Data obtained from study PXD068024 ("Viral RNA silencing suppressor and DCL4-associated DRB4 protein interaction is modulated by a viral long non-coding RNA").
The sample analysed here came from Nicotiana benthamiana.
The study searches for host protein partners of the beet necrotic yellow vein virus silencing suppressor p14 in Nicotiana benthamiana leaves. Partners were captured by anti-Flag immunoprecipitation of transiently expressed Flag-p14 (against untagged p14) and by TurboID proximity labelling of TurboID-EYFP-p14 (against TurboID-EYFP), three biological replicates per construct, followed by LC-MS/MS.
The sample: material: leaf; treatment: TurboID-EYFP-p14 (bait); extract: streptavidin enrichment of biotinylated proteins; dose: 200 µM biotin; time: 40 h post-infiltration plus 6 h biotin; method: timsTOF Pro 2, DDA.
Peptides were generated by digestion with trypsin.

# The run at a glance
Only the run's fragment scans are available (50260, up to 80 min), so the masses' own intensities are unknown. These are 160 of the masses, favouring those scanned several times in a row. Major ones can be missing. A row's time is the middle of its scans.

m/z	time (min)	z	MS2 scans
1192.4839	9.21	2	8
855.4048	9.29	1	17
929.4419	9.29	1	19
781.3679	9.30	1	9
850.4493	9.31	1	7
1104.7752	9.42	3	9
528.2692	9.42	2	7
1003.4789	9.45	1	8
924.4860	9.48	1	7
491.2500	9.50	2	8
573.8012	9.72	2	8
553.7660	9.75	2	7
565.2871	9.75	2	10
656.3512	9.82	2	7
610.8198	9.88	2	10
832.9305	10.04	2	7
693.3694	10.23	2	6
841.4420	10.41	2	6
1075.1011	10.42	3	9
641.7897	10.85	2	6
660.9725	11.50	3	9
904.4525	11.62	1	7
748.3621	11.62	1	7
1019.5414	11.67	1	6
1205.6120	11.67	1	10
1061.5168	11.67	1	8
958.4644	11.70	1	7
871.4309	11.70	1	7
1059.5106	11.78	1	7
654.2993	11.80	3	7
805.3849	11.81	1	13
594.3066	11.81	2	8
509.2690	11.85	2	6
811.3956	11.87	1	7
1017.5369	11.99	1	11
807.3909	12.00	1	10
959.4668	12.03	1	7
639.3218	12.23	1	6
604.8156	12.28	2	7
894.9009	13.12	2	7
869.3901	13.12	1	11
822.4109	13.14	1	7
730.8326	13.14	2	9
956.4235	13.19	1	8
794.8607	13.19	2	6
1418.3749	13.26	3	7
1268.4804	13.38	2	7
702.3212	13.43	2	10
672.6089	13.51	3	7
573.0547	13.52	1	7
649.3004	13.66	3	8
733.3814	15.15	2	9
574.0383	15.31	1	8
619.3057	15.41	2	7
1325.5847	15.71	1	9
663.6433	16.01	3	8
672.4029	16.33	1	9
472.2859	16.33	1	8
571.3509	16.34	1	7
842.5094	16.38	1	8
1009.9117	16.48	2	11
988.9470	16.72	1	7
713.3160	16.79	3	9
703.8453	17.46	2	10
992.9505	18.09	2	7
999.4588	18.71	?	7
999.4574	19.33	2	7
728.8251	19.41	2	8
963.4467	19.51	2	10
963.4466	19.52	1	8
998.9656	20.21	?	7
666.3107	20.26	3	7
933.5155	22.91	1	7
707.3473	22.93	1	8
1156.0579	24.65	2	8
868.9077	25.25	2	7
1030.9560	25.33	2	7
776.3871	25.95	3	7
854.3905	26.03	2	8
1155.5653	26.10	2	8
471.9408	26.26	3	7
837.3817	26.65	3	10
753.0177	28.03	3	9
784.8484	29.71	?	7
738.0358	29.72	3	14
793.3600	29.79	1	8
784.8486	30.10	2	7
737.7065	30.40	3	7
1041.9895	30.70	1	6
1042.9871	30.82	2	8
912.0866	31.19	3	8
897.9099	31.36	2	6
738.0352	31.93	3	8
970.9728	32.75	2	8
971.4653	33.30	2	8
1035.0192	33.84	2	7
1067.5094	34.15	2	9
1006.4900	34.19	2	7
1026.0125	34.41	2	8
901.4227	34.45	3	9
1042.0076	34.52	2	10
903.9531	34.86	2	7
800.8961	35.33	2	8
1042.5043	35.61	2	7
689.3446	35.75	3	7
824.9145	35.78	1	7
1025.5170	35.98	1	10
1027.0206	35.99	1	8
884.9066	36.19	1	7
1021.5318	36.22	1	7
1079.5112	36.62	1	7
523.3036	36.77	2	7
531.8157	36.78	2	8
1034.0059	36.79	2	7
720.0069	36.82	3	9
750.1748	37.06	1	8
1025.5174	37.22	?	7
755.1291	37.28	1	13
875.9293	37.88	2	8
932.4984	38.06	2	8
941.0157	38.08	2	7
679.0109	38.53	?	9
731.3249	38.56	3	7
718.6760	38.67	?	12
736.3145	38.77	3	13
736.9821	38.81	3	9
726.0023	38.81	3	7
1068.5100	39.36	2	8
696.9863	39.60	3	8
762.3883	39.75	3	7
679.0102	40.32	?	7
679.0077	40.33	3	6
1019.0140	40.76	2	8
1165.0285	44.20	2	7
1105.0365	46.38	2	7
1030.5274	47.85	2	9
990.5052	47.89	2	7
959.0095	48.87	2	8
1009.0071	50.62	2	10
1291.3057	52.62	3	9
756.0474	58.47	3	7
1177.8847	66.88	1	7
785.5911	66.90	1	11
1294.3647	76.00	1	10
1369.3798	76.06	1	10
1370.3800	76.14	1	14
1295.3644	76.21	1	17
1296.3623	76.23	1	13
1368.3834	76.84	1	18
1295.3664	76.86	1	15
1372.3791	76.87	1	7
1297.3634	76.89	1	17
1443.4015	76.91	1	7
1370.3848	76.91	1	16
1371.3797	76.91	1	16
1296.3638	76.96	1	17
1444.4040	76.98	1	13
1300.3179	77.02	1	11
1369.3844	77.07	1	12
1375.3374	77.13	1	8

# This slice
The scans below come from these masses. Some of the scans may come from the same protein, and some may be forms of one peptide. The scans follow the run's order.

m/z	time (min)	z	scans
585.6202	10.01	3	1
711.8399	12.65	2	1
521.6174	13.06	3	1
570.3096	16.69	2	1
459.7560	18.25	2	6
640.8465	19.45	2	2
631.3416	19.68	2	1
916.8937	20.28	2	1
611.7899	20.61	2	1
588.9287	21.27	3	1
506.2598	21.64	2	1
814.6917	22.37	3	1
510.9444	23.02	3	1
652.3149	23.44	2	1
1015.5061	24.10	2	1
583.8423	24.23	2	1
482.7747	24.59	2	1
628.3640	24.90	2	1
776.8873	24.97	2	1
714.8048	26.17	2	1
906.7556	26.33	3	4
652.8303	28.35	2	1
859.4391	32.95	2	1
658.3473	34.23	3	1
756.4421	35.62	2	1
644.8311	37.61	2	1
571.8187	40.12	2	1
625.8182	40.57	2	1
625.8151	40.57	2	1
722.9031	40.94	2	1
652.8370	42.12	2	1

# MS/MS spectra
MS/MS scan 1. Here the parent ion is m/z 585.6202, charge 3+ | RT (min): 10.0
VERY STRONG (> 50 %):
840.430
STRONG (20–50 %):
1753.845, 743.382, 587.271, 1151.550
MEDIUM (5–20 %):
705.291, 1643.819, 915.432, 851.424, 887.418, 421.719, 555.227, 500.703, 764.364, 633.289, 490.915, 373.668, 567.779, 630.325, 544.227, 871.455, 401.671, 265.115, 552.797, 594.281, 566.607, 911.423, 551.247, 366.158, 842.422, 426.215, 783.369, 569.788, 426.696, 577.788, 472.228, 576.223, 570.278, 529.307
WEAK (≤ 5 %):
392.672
Match: GGEKDM[Oxidation]APLPGSSSIHR - probable
From: Pantothenate kinase 2 (LOC104240812, A0A1U7XWK8, Nicotiana sylvestris)
Explained peaks:
392.672	b8-H2O 2+
401.671	b8 2+
552.797	y11-NH3 2+
705.291	b7
743.382	y7
840.430	y8
851.424	b9-CH4SO
915.432	b9

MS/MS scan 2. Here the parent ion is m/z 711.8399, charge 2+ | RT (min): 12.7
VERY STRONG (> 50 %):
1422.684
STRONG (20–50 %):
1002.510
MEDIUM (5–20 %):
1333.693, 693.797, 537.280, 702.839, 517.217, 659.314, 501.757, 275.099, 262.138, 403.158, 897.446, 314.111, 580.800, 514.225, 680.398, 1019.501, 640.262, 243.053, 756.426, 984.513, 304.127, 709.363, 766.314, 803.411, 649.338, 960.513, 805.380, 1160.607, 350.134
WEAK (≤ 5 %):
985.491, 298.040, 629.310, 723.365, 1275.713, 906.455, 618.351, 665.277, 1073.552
Match: DFSAPTGEDKLDK - probable
From: Microfibrillar-associated protein 1-like (LOC104211195, A0A1U7V8D4, Nicotiana sylvestris)
Explained peaks:
262.138	y2
350.134	b3
403.158	b4-H2O
501.757	y9 2+
537.280	y10 2+
580.800	y11 2+
618.351	y5
702.839	prec-H2O 2+
984.513	y9-H2O
985.491	y9-NH3
1002.510	y9
1073.552	y10
1422.684	prec

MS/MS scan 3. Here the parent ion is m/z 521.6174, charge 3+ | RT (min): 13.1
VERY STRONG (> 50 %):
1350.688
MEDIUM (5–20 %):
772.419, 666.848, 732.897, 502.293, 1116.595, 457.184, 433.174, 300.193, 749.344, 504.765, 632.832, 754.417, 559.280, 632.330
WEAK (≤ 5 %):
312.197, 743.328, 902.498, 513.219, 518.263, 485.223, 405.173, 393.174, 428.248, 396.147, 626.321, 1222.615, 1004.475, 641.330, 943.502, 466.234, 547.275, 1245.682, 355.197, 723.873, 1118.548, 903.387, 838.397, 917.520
Match: VLSFSEKPKGDDLK - probable
From: Glucose-1-phosphate adenylyltransferase (LOC104212497, A0A1U7UVM1, Nicotiana sylvestris)
Explained peaks:
300.193	b3
355.197	internal EKP
547.275	y5
632.330	y11 2+
632.832	y11 2+ isotope
666.848	y12-H2O 2+
723.873	y13-NH3 2+
754.417	y7-H2O
772.419	y7
1116.595	y10
1350.688	y12

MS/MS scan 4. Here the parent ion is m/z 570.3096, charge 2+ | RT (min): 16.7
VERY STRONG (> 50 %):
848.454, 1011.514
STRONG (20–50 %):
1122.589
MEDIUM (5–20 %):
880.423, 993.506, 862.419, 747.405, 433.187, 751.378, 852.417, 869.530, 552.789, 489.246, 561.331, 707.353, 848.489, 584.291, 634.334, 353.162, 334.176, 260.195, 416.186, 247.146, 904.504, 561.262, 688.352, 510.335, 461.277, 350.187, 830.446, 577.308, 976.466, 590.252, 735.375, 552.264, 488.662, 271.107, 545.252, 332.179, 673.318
Match: KYTWTAEIK - secure
From: BAG family molecular chaperone regulator 7 (LOC104242761, A0A1U7XVV9, Nicotiana sylvestris)
Explained peaks:
260.195	y2
561.331	y5
747.405	y6
751.378	b6
830.446	y7-H2O
848.454	y7
862.419	b7-H2O
880.423	b7
993.506	b8
1011.514	y8

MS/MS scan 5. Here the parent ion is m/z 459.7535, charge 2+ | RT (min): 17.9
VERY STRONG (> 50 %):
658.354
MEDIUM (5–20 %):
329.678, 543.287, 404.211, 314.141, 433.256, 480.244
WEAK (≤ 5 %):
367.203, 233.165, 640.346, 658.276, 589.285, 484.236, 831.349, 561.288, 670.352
Match: LFDPKGNK - uncertain
From: Uncharacterized protein LOC142176290 (LOC142176290, A0AC58TQN4, Nicotiana tabacum), if the peptide is right
Explained peaks:
233.165	a2
329.678	b6 2+
640.346	b6-H2O
658.354	b6

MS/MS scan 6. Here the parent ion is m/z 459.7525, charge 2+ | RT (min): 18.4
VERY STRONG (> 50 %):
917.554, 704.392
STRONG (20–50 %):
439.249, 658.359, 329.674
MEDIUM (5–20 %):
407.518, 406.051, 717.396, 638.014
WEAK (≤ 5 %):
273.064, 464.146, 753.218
Match: LFDPKGNK - probable
From: Uncharacterized protein LOC142176290 (LOC142176290, A0AC58TQN4, Nicotiana tabacum)
Explained peaks:
329.674	y6 2+
658.359	b6

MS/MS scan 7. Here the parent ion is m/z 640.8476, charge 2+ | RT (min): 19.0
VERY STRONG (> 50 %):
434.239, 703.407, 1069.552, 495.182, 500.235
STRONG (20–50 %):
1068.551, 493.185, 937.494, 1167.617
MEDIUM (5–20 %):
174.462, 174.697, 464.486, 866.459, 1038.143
Match: LMVAYEELKGK - probable
From: SH3 domain-containing protein C23A1.17-like (LOC104220000, A0A1U7VVU1, Nicotiana sylvestris)
Explained peaks:
703.407	y6
866.459	y7
937.494	y8
1167.617	y10

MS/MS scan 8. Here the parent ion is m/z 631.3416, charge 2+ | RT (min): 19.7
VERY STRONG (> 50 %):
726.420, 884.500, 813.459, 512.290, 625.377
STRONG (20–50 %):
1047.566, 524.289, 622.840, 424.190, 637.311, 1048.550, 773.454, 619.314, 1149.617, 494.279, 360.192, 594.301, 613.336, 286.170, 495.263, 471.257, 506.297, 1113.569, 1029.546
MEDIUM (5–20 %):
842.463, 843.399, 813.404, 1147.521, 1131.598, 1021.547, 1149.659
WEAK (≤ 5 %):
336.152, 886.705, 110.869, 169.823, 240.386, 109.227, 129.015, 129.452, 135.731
Match: LTYASTLSHLR - probable
From: DNA-directed RNA polymerase subunit beta (LOC104216839, A0A1U7VTM5, Nicotiana sylvestris)
Explained peaks:
360.192	b3-H2O
494.279	y4-H2O
495.263	y4-NH3
512.290	y4
524.289	y9 2+
619.314	b6-H2O
622.840	prec-NH3 2+
625.377	y5
637.311	b6
726.420	y6
813.459	y7
884.500	y8
1029.546	y9-H2O
1047.566	y9
1131.598	y10-NH3

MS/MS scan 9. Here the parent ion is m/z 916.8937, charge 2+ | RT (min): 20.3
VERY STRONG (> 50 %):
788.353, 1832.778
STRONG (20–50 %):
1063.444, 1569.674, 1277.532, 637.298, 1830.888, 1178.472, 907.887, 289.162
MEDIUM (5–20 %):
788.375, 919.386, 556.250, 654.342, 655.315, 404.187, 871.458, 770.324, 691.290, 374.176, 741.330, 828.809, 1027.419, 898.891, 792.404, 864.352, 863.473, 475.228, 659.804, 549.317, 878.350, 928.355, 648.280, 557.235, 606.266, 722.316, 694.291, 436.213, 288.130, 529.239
Match: TYSGFVDGSMPSEADNR - secure
From: Uncharacterized protein LOC104244735 (LOC104244735, A0A1U7Y5W0, Nicotiana sylvestris)
Explained peaks:
289.162	y2
404.187	y3
475.228	y4
556.250	b5
637.298	b6-H2O
655.315	b6
691.290	y6
741.330	y14 2+
770.324	b7
788.353	y7
907.887	prec-H2O 2+
919.386	y8
1027.419	b10-H2O
1063.444	y10
1178.472	y11
1277.532	y12
1832.778	prec

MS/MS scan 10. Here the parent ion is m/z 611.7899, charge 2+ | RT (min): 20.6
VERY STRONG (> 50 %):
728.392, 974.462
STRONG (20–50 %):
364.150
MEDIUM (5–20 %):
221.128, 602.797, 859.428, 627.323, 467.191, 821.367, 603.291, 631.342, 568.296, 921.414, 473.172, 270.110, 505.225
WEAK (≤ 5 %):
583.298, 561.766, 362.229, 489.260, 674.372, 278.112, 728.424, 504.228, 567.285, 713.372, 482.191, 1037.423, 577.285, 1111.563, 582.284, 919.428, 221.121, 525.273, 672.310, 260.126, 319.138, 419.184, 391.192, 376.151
Match: TFDMPDGAIQK - probable
From: BAG family molecular chaperone regulator 7 (LOC104242761, A0A1U7XVV9, Nicotiana sylvestris)
Explained peaks:
221.128	a2
270.110	internal PDG
364.150	b3
582.284	internal PDGAIQ
631.342	y6
728.392	y7
859.428	y8
974.462	y9

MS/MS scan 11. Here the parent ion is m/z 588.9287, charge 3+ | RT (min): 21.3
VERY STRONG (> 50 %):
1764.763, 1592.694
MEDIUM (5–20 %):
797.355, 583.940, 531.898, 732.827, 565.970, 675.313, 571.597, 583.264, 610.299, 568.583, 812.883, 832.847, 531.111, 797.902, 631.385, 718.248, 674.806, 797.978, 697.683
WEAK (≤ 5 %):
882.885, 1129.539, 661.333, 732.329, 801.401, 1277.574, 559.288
Match: TAEDADDARFDYFTK - probable
From: U3 small nucleolar RNA-associated protein 25 (LOC104229232, A0A1U7WS56, Nicotiana sylvestris)
Explained peaks:
583.264	prec-NH3 3+
674.806	y11 2+
718.248	b7
732.329	y12 2+
882.885	prec 2+
1277.574	y10
1592.694	y13
1764.763	prec

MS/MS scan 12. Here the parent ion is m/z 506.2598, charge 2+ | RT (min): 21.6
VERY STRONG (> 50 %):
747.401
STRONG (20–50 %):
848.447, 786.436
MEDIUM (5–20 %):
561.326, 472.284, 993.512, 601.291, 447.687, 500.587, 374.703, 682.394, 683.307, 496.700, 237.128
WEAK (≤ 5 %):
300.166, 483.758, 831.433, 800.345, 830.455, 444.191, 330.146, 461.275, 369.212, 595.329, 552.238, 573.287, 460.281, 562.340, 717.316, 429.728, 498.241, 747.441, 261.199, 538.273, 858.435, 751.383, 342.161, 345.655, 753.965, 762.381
Against scan 4, the neutral mass is about 128.10 Da lighter. Shared peaks include scan 4's y5, y6 and y7.
Match: YTWTAEIK - secure
From: BAG family molecular chaperone regulator 7 (LOC104242761, A0A1U7XVV9, Nicotiana sylvestris)
Explained peaks:
237.128	a2
460.281	y4
552.238	b4
561.326	y5
747.401	y6
830.455	y7-H2O
831.433	y7-NH3
848.447	y7

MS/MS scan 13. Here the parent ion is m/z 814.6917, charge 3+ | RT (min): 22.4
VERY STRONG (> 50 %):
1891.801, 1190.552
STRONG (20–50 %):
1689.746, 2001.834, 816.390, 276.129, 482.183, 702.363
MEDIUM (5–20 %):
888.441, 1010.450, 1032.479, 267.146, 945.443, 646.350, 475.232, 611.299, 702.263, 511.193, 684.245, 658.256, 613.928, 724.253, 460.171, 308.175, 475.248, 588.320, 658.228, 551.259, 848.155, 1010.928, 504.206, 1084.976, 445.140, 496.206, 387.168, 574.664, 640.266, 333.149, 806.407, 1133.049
Match: GAFFQSDPDDTAGTSGADNIYHR - secure
From: Microfibrillar-associated protein 1-like (LOC104211195, A0A1U7V8D4, Nicotiana sylvestris)
Explained peaks:
276.129	b3
475.248	y3
551.259	b5
588.320	y4
702.363	y5
888.441	y7
945.443	y8
1010.450	y19 2+
1032.479	y9
1190.552	y11
1689.746	y16
1891.801	y18
2001.834	y19-H2O

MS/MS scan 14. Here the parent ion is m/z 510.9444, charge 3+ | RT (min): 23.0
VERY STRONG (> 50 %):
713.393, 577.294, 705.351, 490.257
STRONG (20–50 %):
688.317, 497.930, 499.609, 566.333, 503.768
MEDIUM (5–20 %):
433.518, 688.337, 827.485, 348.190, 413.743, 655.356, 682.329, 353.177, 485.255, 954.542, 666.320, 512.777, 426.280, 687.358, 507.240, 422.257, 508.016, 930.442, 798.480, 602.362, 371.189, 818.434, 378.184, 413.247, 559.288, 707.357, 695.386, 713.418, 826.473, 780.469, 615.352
Match: RVGLGTELQSLSDR - probable
From: BAG family molecular chaperone regulator 7 (LOC104242761, A0A1U7XVV9, Nicotiana sylvestris)
Explained peaks:
348.190	b7-H2O 2+
353.177	y6 2+
371.189	internal ELQ
413.743	b8 2+
426.280	b4
490.257	y4
512.777	b10-NH3 2+
559.288	y5-H2O
566.333	b6-H2O
577.294	y5
688.317	y6-NH3
695.386	b7-H2O
705.351	y6
713.393	b7
798.480	a8
818.434	y7
826.473	b8
930.442	y8-NH3
954.542	b9

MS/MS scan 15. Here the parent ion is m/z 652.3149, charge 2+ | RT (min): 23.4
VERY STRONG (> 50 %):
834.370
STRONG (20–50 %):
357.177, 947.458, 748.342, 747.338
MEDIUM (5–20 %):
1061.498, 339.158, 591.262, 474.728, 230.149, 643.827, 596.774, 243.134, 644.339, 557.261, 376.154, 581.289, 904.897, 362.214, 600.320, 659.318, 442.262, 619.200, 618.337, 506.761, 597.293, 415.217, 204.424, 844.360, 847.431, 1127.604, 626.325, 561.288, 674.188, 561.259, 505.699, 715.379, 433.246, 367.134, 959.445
Match: ELNISGEEAWR - secure
From: DNA-damage-repair/toleration protein DRT111, chloroplastic (LOC104245365, A0A1U7YBD3, Nicotiana sylvestris)
Explained peaks:
243.134	b2
357.177	b3
415.217	y3-NH3
561.288	y4
597.293	b6-NH3
747.338	y6
834.370	y7
947.458	y8
1061.498	y9

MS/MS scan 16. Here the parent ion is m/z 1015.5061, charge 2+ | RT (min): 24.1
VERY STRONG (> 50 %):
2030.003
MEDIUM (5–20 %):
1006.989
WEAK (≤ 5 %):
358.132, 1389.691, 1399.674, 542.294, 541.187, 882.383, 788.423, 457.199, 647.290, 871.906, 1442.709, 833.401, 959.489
Match: NNEVLAEEITERDEGALK - uncertain
From: Nucleosome assembly protein 1;3 (NAP1;3, Q70Z17, Nicotiana tabacum), if the peptide is right
Explained peaks:
358.132	b3
457.199	b4
788.423	y7
882.383	b8-NH3
1006.989	prec-NH3 2+
1389.691	y12
1442.709	y13-H2O
2030.003	prec

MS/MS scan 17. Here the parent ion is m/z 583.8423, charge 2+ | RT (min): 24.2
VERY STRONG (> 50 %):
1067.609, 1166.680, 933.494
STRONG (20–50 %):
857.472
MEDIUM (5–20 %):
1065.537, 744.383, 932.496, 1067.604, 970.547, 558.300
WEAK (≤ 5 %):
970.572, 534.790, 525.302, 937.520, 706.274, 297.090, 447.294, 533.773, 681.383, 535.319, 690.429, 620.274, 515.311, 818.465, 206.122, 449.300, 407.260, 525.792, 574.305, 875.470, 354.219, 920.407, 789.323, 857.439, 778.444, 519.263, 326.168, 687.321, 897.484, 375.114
Match: VPIINDGTLPK - secure
From: ribose-phosphate diphosphokinase (LOC104230802, A0A1U7X695, Nicotiana sylvestris)
Explained peaks:
515.311	y5
525.302	y10-H2O 2+
525.792	y10-NH3 2+
744.383	y7
857.472	y8
970.547	y9
1067.609	y10

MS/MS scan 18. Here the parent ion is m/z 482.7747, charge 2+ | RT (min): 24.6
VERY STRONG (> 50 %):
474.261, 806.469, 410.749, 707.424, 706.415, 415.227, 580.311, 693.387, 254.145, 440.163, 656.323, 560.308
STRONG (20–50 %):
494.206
Match: GTIIEIYR - probable
From: Pantothenate kinase 2 (LOC104240812, A0A1U7XWK8, Nicotiana sylvestris)
Explained peaks:
254.145	b3-H2O
474.261	prec-NH3 2+
580.311	y4
693.387	y5
806.469	y6

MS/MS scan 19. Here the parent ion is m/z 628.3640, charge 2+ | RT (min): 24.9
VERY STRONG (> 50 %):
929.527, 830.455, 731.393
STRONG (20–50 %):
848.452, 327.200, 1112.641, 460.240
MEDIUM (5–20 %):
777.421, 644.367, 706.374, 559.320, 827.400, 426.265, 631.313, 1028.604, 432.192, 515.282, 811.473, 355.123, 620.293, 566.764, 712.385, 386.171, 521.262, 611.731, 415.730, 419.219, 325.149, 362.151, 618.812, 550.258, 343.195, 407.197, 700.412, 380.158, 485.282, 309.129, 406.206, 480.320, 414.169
Match: NLVVVSSPELAK - probable
From: trans-cinnamate 4-monooxygenase (LOC104217798, A0A1U7VVJ8, Nicotiana sylvestris)
Explained peaks:
327.200	b3
415.730	y8 2+
426.265	b4
644.367	y6
731.393	y7
830.455	y8
929.527	y9
1028.604	y10

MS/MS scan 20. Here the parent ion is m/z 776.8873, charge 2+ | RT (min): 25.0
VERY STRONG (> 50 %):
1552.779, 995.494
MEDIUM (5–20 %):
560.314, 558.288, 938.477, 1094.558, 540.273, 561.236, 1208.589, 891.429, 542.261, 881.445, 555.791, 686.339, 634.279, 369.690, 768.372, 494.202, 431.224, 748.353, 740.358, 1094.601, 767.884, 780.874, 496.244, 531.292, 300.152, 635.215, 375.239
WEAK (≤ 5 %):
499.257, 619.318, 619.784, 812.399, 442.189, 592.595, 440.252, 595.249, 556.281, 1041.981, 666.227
Match: VSGTNVGGGTYWGLGK - probable
From: Pantothenate kinase 2 (LOC104240812, A0A1U7XWK8, Nicotiana sylvestris)
Explained peaks:
442.189	b5-NH3
540.273	b6-H2O
558.288	b6
560.314	y5
767.884	prec-H2O 2+
768.372	prec-NH3 2+
812.399	b10-H2O
881.445	y8
938.477	y9
995.494	y10
1094.558	y11
1208.589	y12

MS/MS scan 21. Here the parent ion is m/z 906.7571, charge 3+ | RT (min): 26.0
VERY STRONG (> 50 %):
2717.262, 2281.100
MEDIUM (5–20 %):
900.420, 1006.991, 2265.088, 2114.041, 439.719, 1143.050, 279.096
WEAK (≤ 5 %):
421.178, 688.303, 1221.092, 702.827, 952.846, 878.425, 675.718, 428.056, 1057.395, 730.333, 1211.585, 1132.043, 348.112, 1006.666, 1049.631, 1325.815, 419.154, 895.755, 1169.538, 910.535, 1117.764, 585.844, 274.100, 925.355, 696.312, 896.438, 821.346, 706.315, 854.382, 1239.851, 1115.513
Match: no peptide assigned

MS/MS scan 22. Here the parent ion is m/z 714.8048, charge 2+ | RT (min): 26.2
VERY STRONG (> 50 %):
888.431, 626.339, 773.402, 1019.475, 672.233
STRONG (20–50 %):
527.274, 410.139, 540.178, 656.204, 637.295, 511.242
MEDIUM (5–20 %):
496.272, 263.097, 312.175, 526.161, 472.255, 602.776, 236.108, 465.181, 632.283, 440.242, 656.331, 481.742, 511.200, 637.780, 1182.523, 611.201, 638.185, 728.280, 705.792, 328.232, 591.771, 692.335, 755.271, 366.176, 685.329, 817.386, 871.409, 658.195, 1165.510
Match: MDYMDFVQSHR - secure
From: Glucose-1-phosphate adenylyltransferase (LOC104212497, A0A1U7UVM1, Nicotiana sylvestris)
Explained peaks:
312.175	y2
410.139	b3
527.274	y4
591.771	y9 2+
626.339	y5
638.185	b5-H2O
656.204	b5
705.792	prec-H2O 2+
773.402	y6
871.409	y7-NH3
888.431	y7
1019.475	y8
1165.510	y9-NH3
1182.523	y9

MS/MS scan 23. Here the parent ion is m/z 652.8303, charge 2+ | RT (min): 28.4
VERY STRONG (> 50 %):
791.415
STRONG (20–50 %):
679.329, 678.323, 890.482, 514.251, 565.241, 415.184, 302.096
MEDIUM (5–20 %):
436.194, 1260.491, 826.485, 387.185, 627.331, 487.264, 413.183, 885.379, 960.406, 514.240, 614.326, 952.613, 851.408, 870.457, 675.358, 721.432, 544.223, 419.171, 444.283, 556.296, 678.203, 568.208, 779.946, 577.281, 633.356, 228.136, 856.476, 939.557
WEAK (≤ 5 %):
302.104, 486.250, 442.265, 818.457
Match: DADLVILEGM[Oxidation]GR - secure
From: Pantothenate kinase 2 (LOC104240812, A0A1U7XWK8, Nicotiana sylvestris)
Explained peaks:
302.096	b3
387.185	a4
415.184	b4
419.171	y4-NH3
436.194	y4
514.251	b5
565.241	y5
614.326	y6-CH4SO
627.331	b6
678.323	y6
791.415	y7
890.482	y8
939.557	y9-CH4SO

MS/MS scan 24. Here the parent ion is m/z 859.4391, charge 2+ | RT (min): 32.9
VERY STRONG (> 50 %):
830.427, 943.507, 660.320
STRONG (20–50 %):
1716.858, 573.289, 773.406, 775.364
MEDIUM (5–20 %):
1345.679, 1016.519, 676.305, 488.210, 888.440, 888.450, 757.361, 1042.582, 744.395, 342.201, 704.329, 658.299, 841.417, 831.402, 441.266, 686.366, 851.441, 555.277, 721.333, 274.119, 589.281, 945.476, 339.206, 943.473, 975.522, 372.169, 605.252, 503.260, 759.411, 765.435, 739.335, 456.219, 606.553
Match: AMAVDTSVLGLSPEEAK - secure
From: Glucose-1-phosphate adenylyltransferase (LOC104212497, A0A1U7UVM1, Nicotiana sylvestris)
Explained peaks:
274.119	b3
488.210	b5
555.277	y5-H2O
573.289	y5
658.299	b7-H2O
660.320	y6
676.305	b7
757.361	b8-H2O
773.406	y7
775.364	b8
830.427	y8
888.450	b9
943.507	y9
945.476	b10
1042.582	y10
1345.679	y13

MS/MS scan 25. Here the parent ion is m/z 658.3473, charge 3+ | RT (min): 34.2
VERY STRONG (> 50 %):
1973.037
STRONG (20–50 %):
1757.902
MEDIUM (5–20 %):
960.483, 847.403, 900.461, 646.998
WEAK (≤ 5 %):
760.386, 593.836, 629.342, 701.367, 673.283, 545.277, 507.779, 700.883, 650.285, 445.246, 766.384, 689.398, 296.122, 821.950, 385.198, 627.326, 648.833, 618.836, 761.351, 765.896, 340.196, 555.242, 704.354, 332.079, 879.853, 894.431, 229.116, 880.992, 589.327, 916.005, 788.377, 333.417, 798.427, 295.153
Match: SKDIEDVLILSGDHLYR - secure
From: Glucose-1-phosphate adenylyltransferase (LOC104212497, A0A1U7UVM1, Nicotiana sylvestris)
Explained peaks:
593.836	y10 2+
627.326	b12-NH3 2+
629.342	y16 3+
700.883	y12 2+
760.386	y6
821.950	y14 2+
847.403	y7
900.461	b8
960.483	y8
1757.902	y15
1973.037	prec

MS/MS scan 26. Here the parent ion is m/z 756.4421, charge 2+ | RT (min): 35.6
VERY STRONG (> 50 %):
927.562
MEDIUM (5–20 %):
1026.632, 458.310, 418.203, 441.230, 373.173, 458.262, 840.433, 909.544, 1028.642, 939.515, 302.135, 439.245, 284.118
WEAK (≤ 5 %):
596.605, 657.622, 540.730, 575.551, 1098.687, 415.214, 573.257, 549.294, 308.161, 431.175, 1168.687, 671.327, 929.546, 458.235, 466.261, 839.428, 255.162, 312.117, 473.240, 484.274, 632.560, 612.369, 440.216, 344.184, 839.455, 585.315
Match: LTEAAVPGTTLGILR - probable
From: Uncharacterized protein LOC104221651 (LOC104221651, A0A1U7VXE5, Nicotiana sylvestris)
Explained peaks:
302.135	internal TEA
344.184	b3
415.214	b4
458.310	y4
585.315	b6
840.433	b9
909.544	y9-H2O
927.562	y9
1026.632	y10
1168.687	y12

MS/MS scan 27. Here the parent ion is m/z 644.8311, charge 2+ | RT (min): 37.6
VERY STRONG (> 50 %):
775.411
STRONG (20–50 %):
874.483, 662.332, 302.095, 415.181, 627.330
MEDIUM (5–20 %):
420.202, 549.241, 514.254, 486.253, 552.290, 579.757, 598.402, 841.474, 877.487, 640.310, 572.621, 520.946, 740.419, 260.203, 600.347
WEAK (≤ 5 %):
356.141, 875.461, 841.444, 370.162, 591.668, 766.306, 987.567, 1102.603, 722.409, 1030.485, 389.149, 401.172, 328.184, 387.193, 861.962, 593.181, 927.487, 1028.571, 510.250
Compared with scan 23, this peptide measures about 16.00 Da lighter. Shared peaks include that scan's b3, b4, b5 and b6. Shifted by that mass: scan 23's y4 to 420.202, y5 to 549.241, y6 to 662.332, y7 to 775.411, y8 to 874.483.
Match: DADLVILEGMGR - secure
From: Pantothenate kinase 2 (LOC104240812, A0A1U7XWK8, Nicotiana sylvestris)
Explained peaks:
302.095	b3
328.184	internal DLV
415.181	b4
420.202	y4
486.253	a5
514.254	b5
549.241	y5
627.330	b6
662.332	y6
722.409	b7-H2O
740.419	b7
775.411	y7
874.483	y8
987.567	y9
1102.603	y10

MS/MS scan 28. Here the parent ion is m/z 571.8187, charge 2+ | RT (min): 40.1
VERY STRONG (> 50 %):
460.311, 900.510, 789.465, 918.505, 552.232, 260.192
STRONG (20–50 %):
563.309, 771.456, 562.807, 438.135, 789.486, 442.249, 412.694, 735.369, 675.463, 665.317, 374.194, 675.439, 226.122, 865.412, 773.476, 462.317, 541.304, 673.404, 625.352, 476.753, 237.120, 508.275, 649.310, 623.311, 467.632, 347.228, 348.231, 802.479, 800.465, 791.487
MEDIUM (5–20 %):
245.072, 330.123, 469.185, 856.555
Match: [Gln->pyro-Glu]-QIEDTIISLK - secure
From: D-xylose-proton symporter-like 3, chloroplastic isoform X1 (LOC104229061, A0A1U7WRK4, Nicotiana sylvestris)
Explained peaks:
260.192	y2
347.228	y3
460.311	y4
469.185	b4
552.232	b5-H2O
562.807	prec-H2O 2+
563.309	prec-NH3 2+
665.317	b6-H2O
771.456	y7-H2O
789.465	y7
865.412	b8-H2O
900.510	y8-H2O
918.505	y8

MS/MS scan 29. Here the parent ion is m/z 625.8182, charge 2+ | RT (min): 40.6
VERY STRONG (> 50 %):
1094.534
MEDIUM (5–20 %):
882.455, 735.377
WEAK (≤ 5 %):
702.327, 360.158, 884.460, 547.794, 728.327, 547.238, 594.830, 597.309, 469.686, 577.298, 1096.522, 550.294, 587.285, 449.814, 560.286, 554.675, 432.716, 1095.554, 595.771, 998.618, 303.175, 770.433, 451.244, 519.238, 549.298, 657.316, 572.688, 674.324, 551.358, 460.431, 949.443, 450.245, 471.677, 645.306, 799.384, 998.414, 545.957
Match: GVPDFWVTAMK - secure
From: Nucleosome assembly protein 1;3 (NAP1;3, Q70Z17, Nicotiana tabacum)
Explained peaks:
360.158	internal PDF
450.245	y4
549.298	y5
597.309	y10 2+
645.306	internal PDFWV
702.327	b6
735.377	y6
882.455	y7
1094.534	y9

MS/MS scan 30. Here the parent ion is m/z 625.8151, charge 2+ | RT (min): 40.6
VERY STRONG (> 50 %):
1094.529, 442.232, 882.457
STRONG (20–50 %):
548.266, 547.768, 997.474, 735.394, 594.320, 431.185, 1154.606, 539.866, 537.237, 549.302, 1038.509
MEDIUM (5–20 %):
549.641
The same precursor as scan 29 and at about the same time. Shared peaks include that scan's y5, y6, y7 and y9.
Match: GVPDFWVTAMK - secure
From: Nucleosome assembly protein 1;3 (NAP1;3, Q70Z17, Nicotiana tabacum)
Explained peaks:
547.768	y9 2+
548.266	y9 2+ isotope
549.302	y5
735.394	y6
882.457	y7
997.474	y8
1094.529	y9

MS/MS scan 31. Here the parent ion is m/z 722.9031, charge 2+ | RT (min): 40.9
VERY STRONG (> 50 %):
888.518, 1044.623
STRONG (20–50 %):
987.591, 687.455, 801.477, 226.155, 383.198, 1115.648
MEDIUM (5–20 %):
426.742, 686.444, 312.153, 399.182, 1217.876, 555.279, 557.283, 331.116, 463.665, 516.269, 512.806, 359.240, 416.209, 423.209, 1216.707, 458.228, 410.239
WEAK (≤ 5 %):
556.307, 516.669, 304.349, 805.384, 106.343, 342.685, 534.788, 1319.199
Match: [Acetyl]-SVTAGVSDTIIAIR - secure
From: Microfibrillar-associated protein 1-like (LOC104211195, A0A1U7V8D4, Nicotiana sylvestris)
Explained peaks:
312.153	b3-H2O
359.240	y3
383.198	b4-H2O
458.228	b5
557.283	b6
686.444	y6
801.477	y7
888.518	y8
987.591	y9
1044.623	y10
1115.648	y11
1216.707	y12

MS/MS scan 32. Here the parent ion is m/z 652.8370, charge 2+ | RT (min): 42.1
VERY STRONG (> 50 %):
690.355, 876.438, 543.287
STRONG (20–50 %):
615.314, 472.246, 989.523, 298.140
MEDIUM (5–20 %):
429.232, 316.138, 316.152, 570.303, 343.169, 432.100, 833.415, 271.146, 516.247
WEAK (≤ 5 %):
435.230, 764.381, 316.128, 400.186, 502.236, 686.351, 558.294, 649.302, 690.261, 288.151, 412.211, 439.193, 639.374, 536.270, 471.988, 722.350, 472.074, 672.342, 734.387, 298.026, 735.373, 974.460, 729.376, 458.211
Match: DSILWFAPAER - secure
From: glucan endo-1,3-beta-D-glucosidase (LOC104218536, A0A1U7VLX5, Nicotiana sylvestris)
Explained peaks:
288.151	a3
298.140	b3-H2O
316.152	b3
429.232	b4
472.246	y4
543.287	y5
615.314	b5
672.342	y6-H2O
690.355	y6
833.415	b7
876.438	y7
989.523	y8

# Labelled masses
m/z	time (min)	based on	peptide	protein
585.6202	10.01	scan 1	GGEKDM[Oxidation]APLPGSSSIHR	Pantothenate kinase 2 (A0A1U7XWK8)
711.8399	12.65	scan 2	DFSAPTGEDKLDK	Microfibrillar-associated protein 1-like (A0A1U7V8D4)
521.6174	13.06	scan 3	VLSFSEKPKGDDLK	Glucose-1-phosphate adenylyltransferase (A0A1U7UVM1)
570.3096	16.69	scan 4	KYTWTAEIK	BAG family molecular chaperone regulator 7 (A0A1U7XVV9)
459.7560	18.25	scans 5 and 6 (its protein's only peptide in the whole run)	LFDPKGNK	Uncharacterized protein LOC142176290 (A0AC58TQN4) (rests on one peptide)
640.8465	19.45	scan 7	LMVAYEELKGK	SH3 domain-containing protein C23A1.17-like (A0A1U7VVU1)
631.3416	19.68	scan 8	LTYASTLSHLR	DNA-directed RNA polymerase subunit beta (A0A1U7VTM5)
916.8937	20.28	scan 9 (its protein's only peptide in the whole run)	TYSGFVDGSMPSEADNR	Uncharacterized protein LOC104244735 (A0A1U7Y5W0) (rests on one peptide)
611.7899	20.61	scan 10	TFDMPDGAIQK	BAG family molecular chaperone regulator 7 (A0A1U7XVV9)
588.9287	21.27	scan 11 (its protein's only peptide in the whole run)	TAEDADDARFDYFTK	U3 small nucleolar RNA-associated protein 25 (A0A1U7WS56) (rests on one peptide)
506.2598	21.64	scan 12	YTWTAEIK	BAG family molecular chaperone regulator 7 (A0A1U7XVV9)
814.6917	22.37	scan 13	GAFFQSDPDDTAGTSGADNIYHR	Microfibrillar-associated protein 1-like (A0A1U7V8D4)
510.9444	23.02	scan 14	RVGLGTELQSLSDR	BAG family molecular chaperone regulator 7 (A0A1U7XVV9)
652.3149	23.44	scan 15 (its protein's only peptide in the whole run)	ELNISGEEAWR	DNA-damage-repair/toleration protein DRT111, chloroplastic (A0A1U7YBD3) (rests on one peptide)
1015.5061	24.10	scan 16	NNEVLAEEITERDEGALK (uncertain)	NAP1;3, if the peptide is right
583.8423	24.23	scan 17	VPIINDGTLPK	ribose-phosphate diphosphokinase (A0A1U7X695)
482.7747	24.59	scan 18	GTIIEIYR	Pantothenate kinase 2 (A0A1U7XWK8)
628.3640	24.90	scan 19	NLVVVSSPELAK	trans-cinnamate 4-monooxygenase (A0A1U7VVJ8)
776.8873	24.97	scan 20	VSGTNVGGGTYWGLGK	Pantothenate kinase 2 (A0A1U7XWK8)
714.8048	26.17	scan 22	MDYMDFVQSHR	Glucose-1-phosphate adenylyltransferase (A0A1U7UVM1)
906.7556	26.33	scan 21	unlabelled	-
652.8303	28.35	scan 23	DADLVILEGM[Oxidation]GR	Pantothenate kinase 2 (A0A1U7XWK8)
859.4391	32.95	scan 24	AMAVDTSVLGLSPEEAK	Glucose-1-phosphate adenylyltransferase (A0A1U7UVM1)
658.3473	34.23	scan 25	SKDIEDVLILSGDHLYR	Glucose-1-phosphate adenylyltransferase (A0A1U7UVM1)
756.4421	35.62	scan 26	LTEAAVPGTTLGILR	Uncharacterized protein LOC104221651 (A0A1U7VXE5)
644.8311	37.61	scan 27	DADLVILEGMGR	Pantothenate kinase 2 (A0A1U7XWK8)
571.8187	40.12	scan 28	[Gln->pyro-Glu]-QIEDTIISLK	D-xylose-proton symporter-like 3, chloroplastic isoform X1 (A0A1U7WRK4)
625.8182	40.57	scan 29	GVPDFWVTAMK	NAP1;3
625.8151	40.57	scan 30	GVPDFWVTAMK	NAP1;3
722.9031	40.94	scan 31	[Acetyl]-SVTAGVSDTIIAIR	Microfibrillar-associated protein 1-like (A0A1U7V8D4)
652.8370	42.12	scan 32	DSILWFAPAER	glucan endo-1,3-beta-D-glucosidase (A0A1U7VLX5)

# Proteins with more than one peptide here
- Scans 1, 18, 20, 23 and 27: 4 peptides of Pantothenate kinase 2 (LOC104240812, A0A1U7XWK8, Nicotiana sylvestris). These scans cover residues 59-75, 297-312, 715-722 and 876-887 of its 932 residues.
- Scans 2, 13 and 31: 3 peptides of Microfibrillar-associated protein 1-like (LOC104211195, A0A1U7V8D4, Nicotiana sylvestris). These scans cover residues 2-15 and 325-360 of its 430 residues.
- Scans 3, 22, 24 and 25: 4 peptides of Glucose-1-phosphate adenylyltransferase (LOC104212497, A0A1U7UVM1, Nicotiana sylvestris). These scans cover residues 204-231 and 263-293 of its 520 residues.
- Scans 4, 10, 12 and 14: 4 peptides of BAG family molecular chaperone regulator 7 (LOC104242761, A0A1U7XVV9, Nicotiana sylvestris). These scans cover residues 94-107, 131-139 and 371-381 of its 407 residues.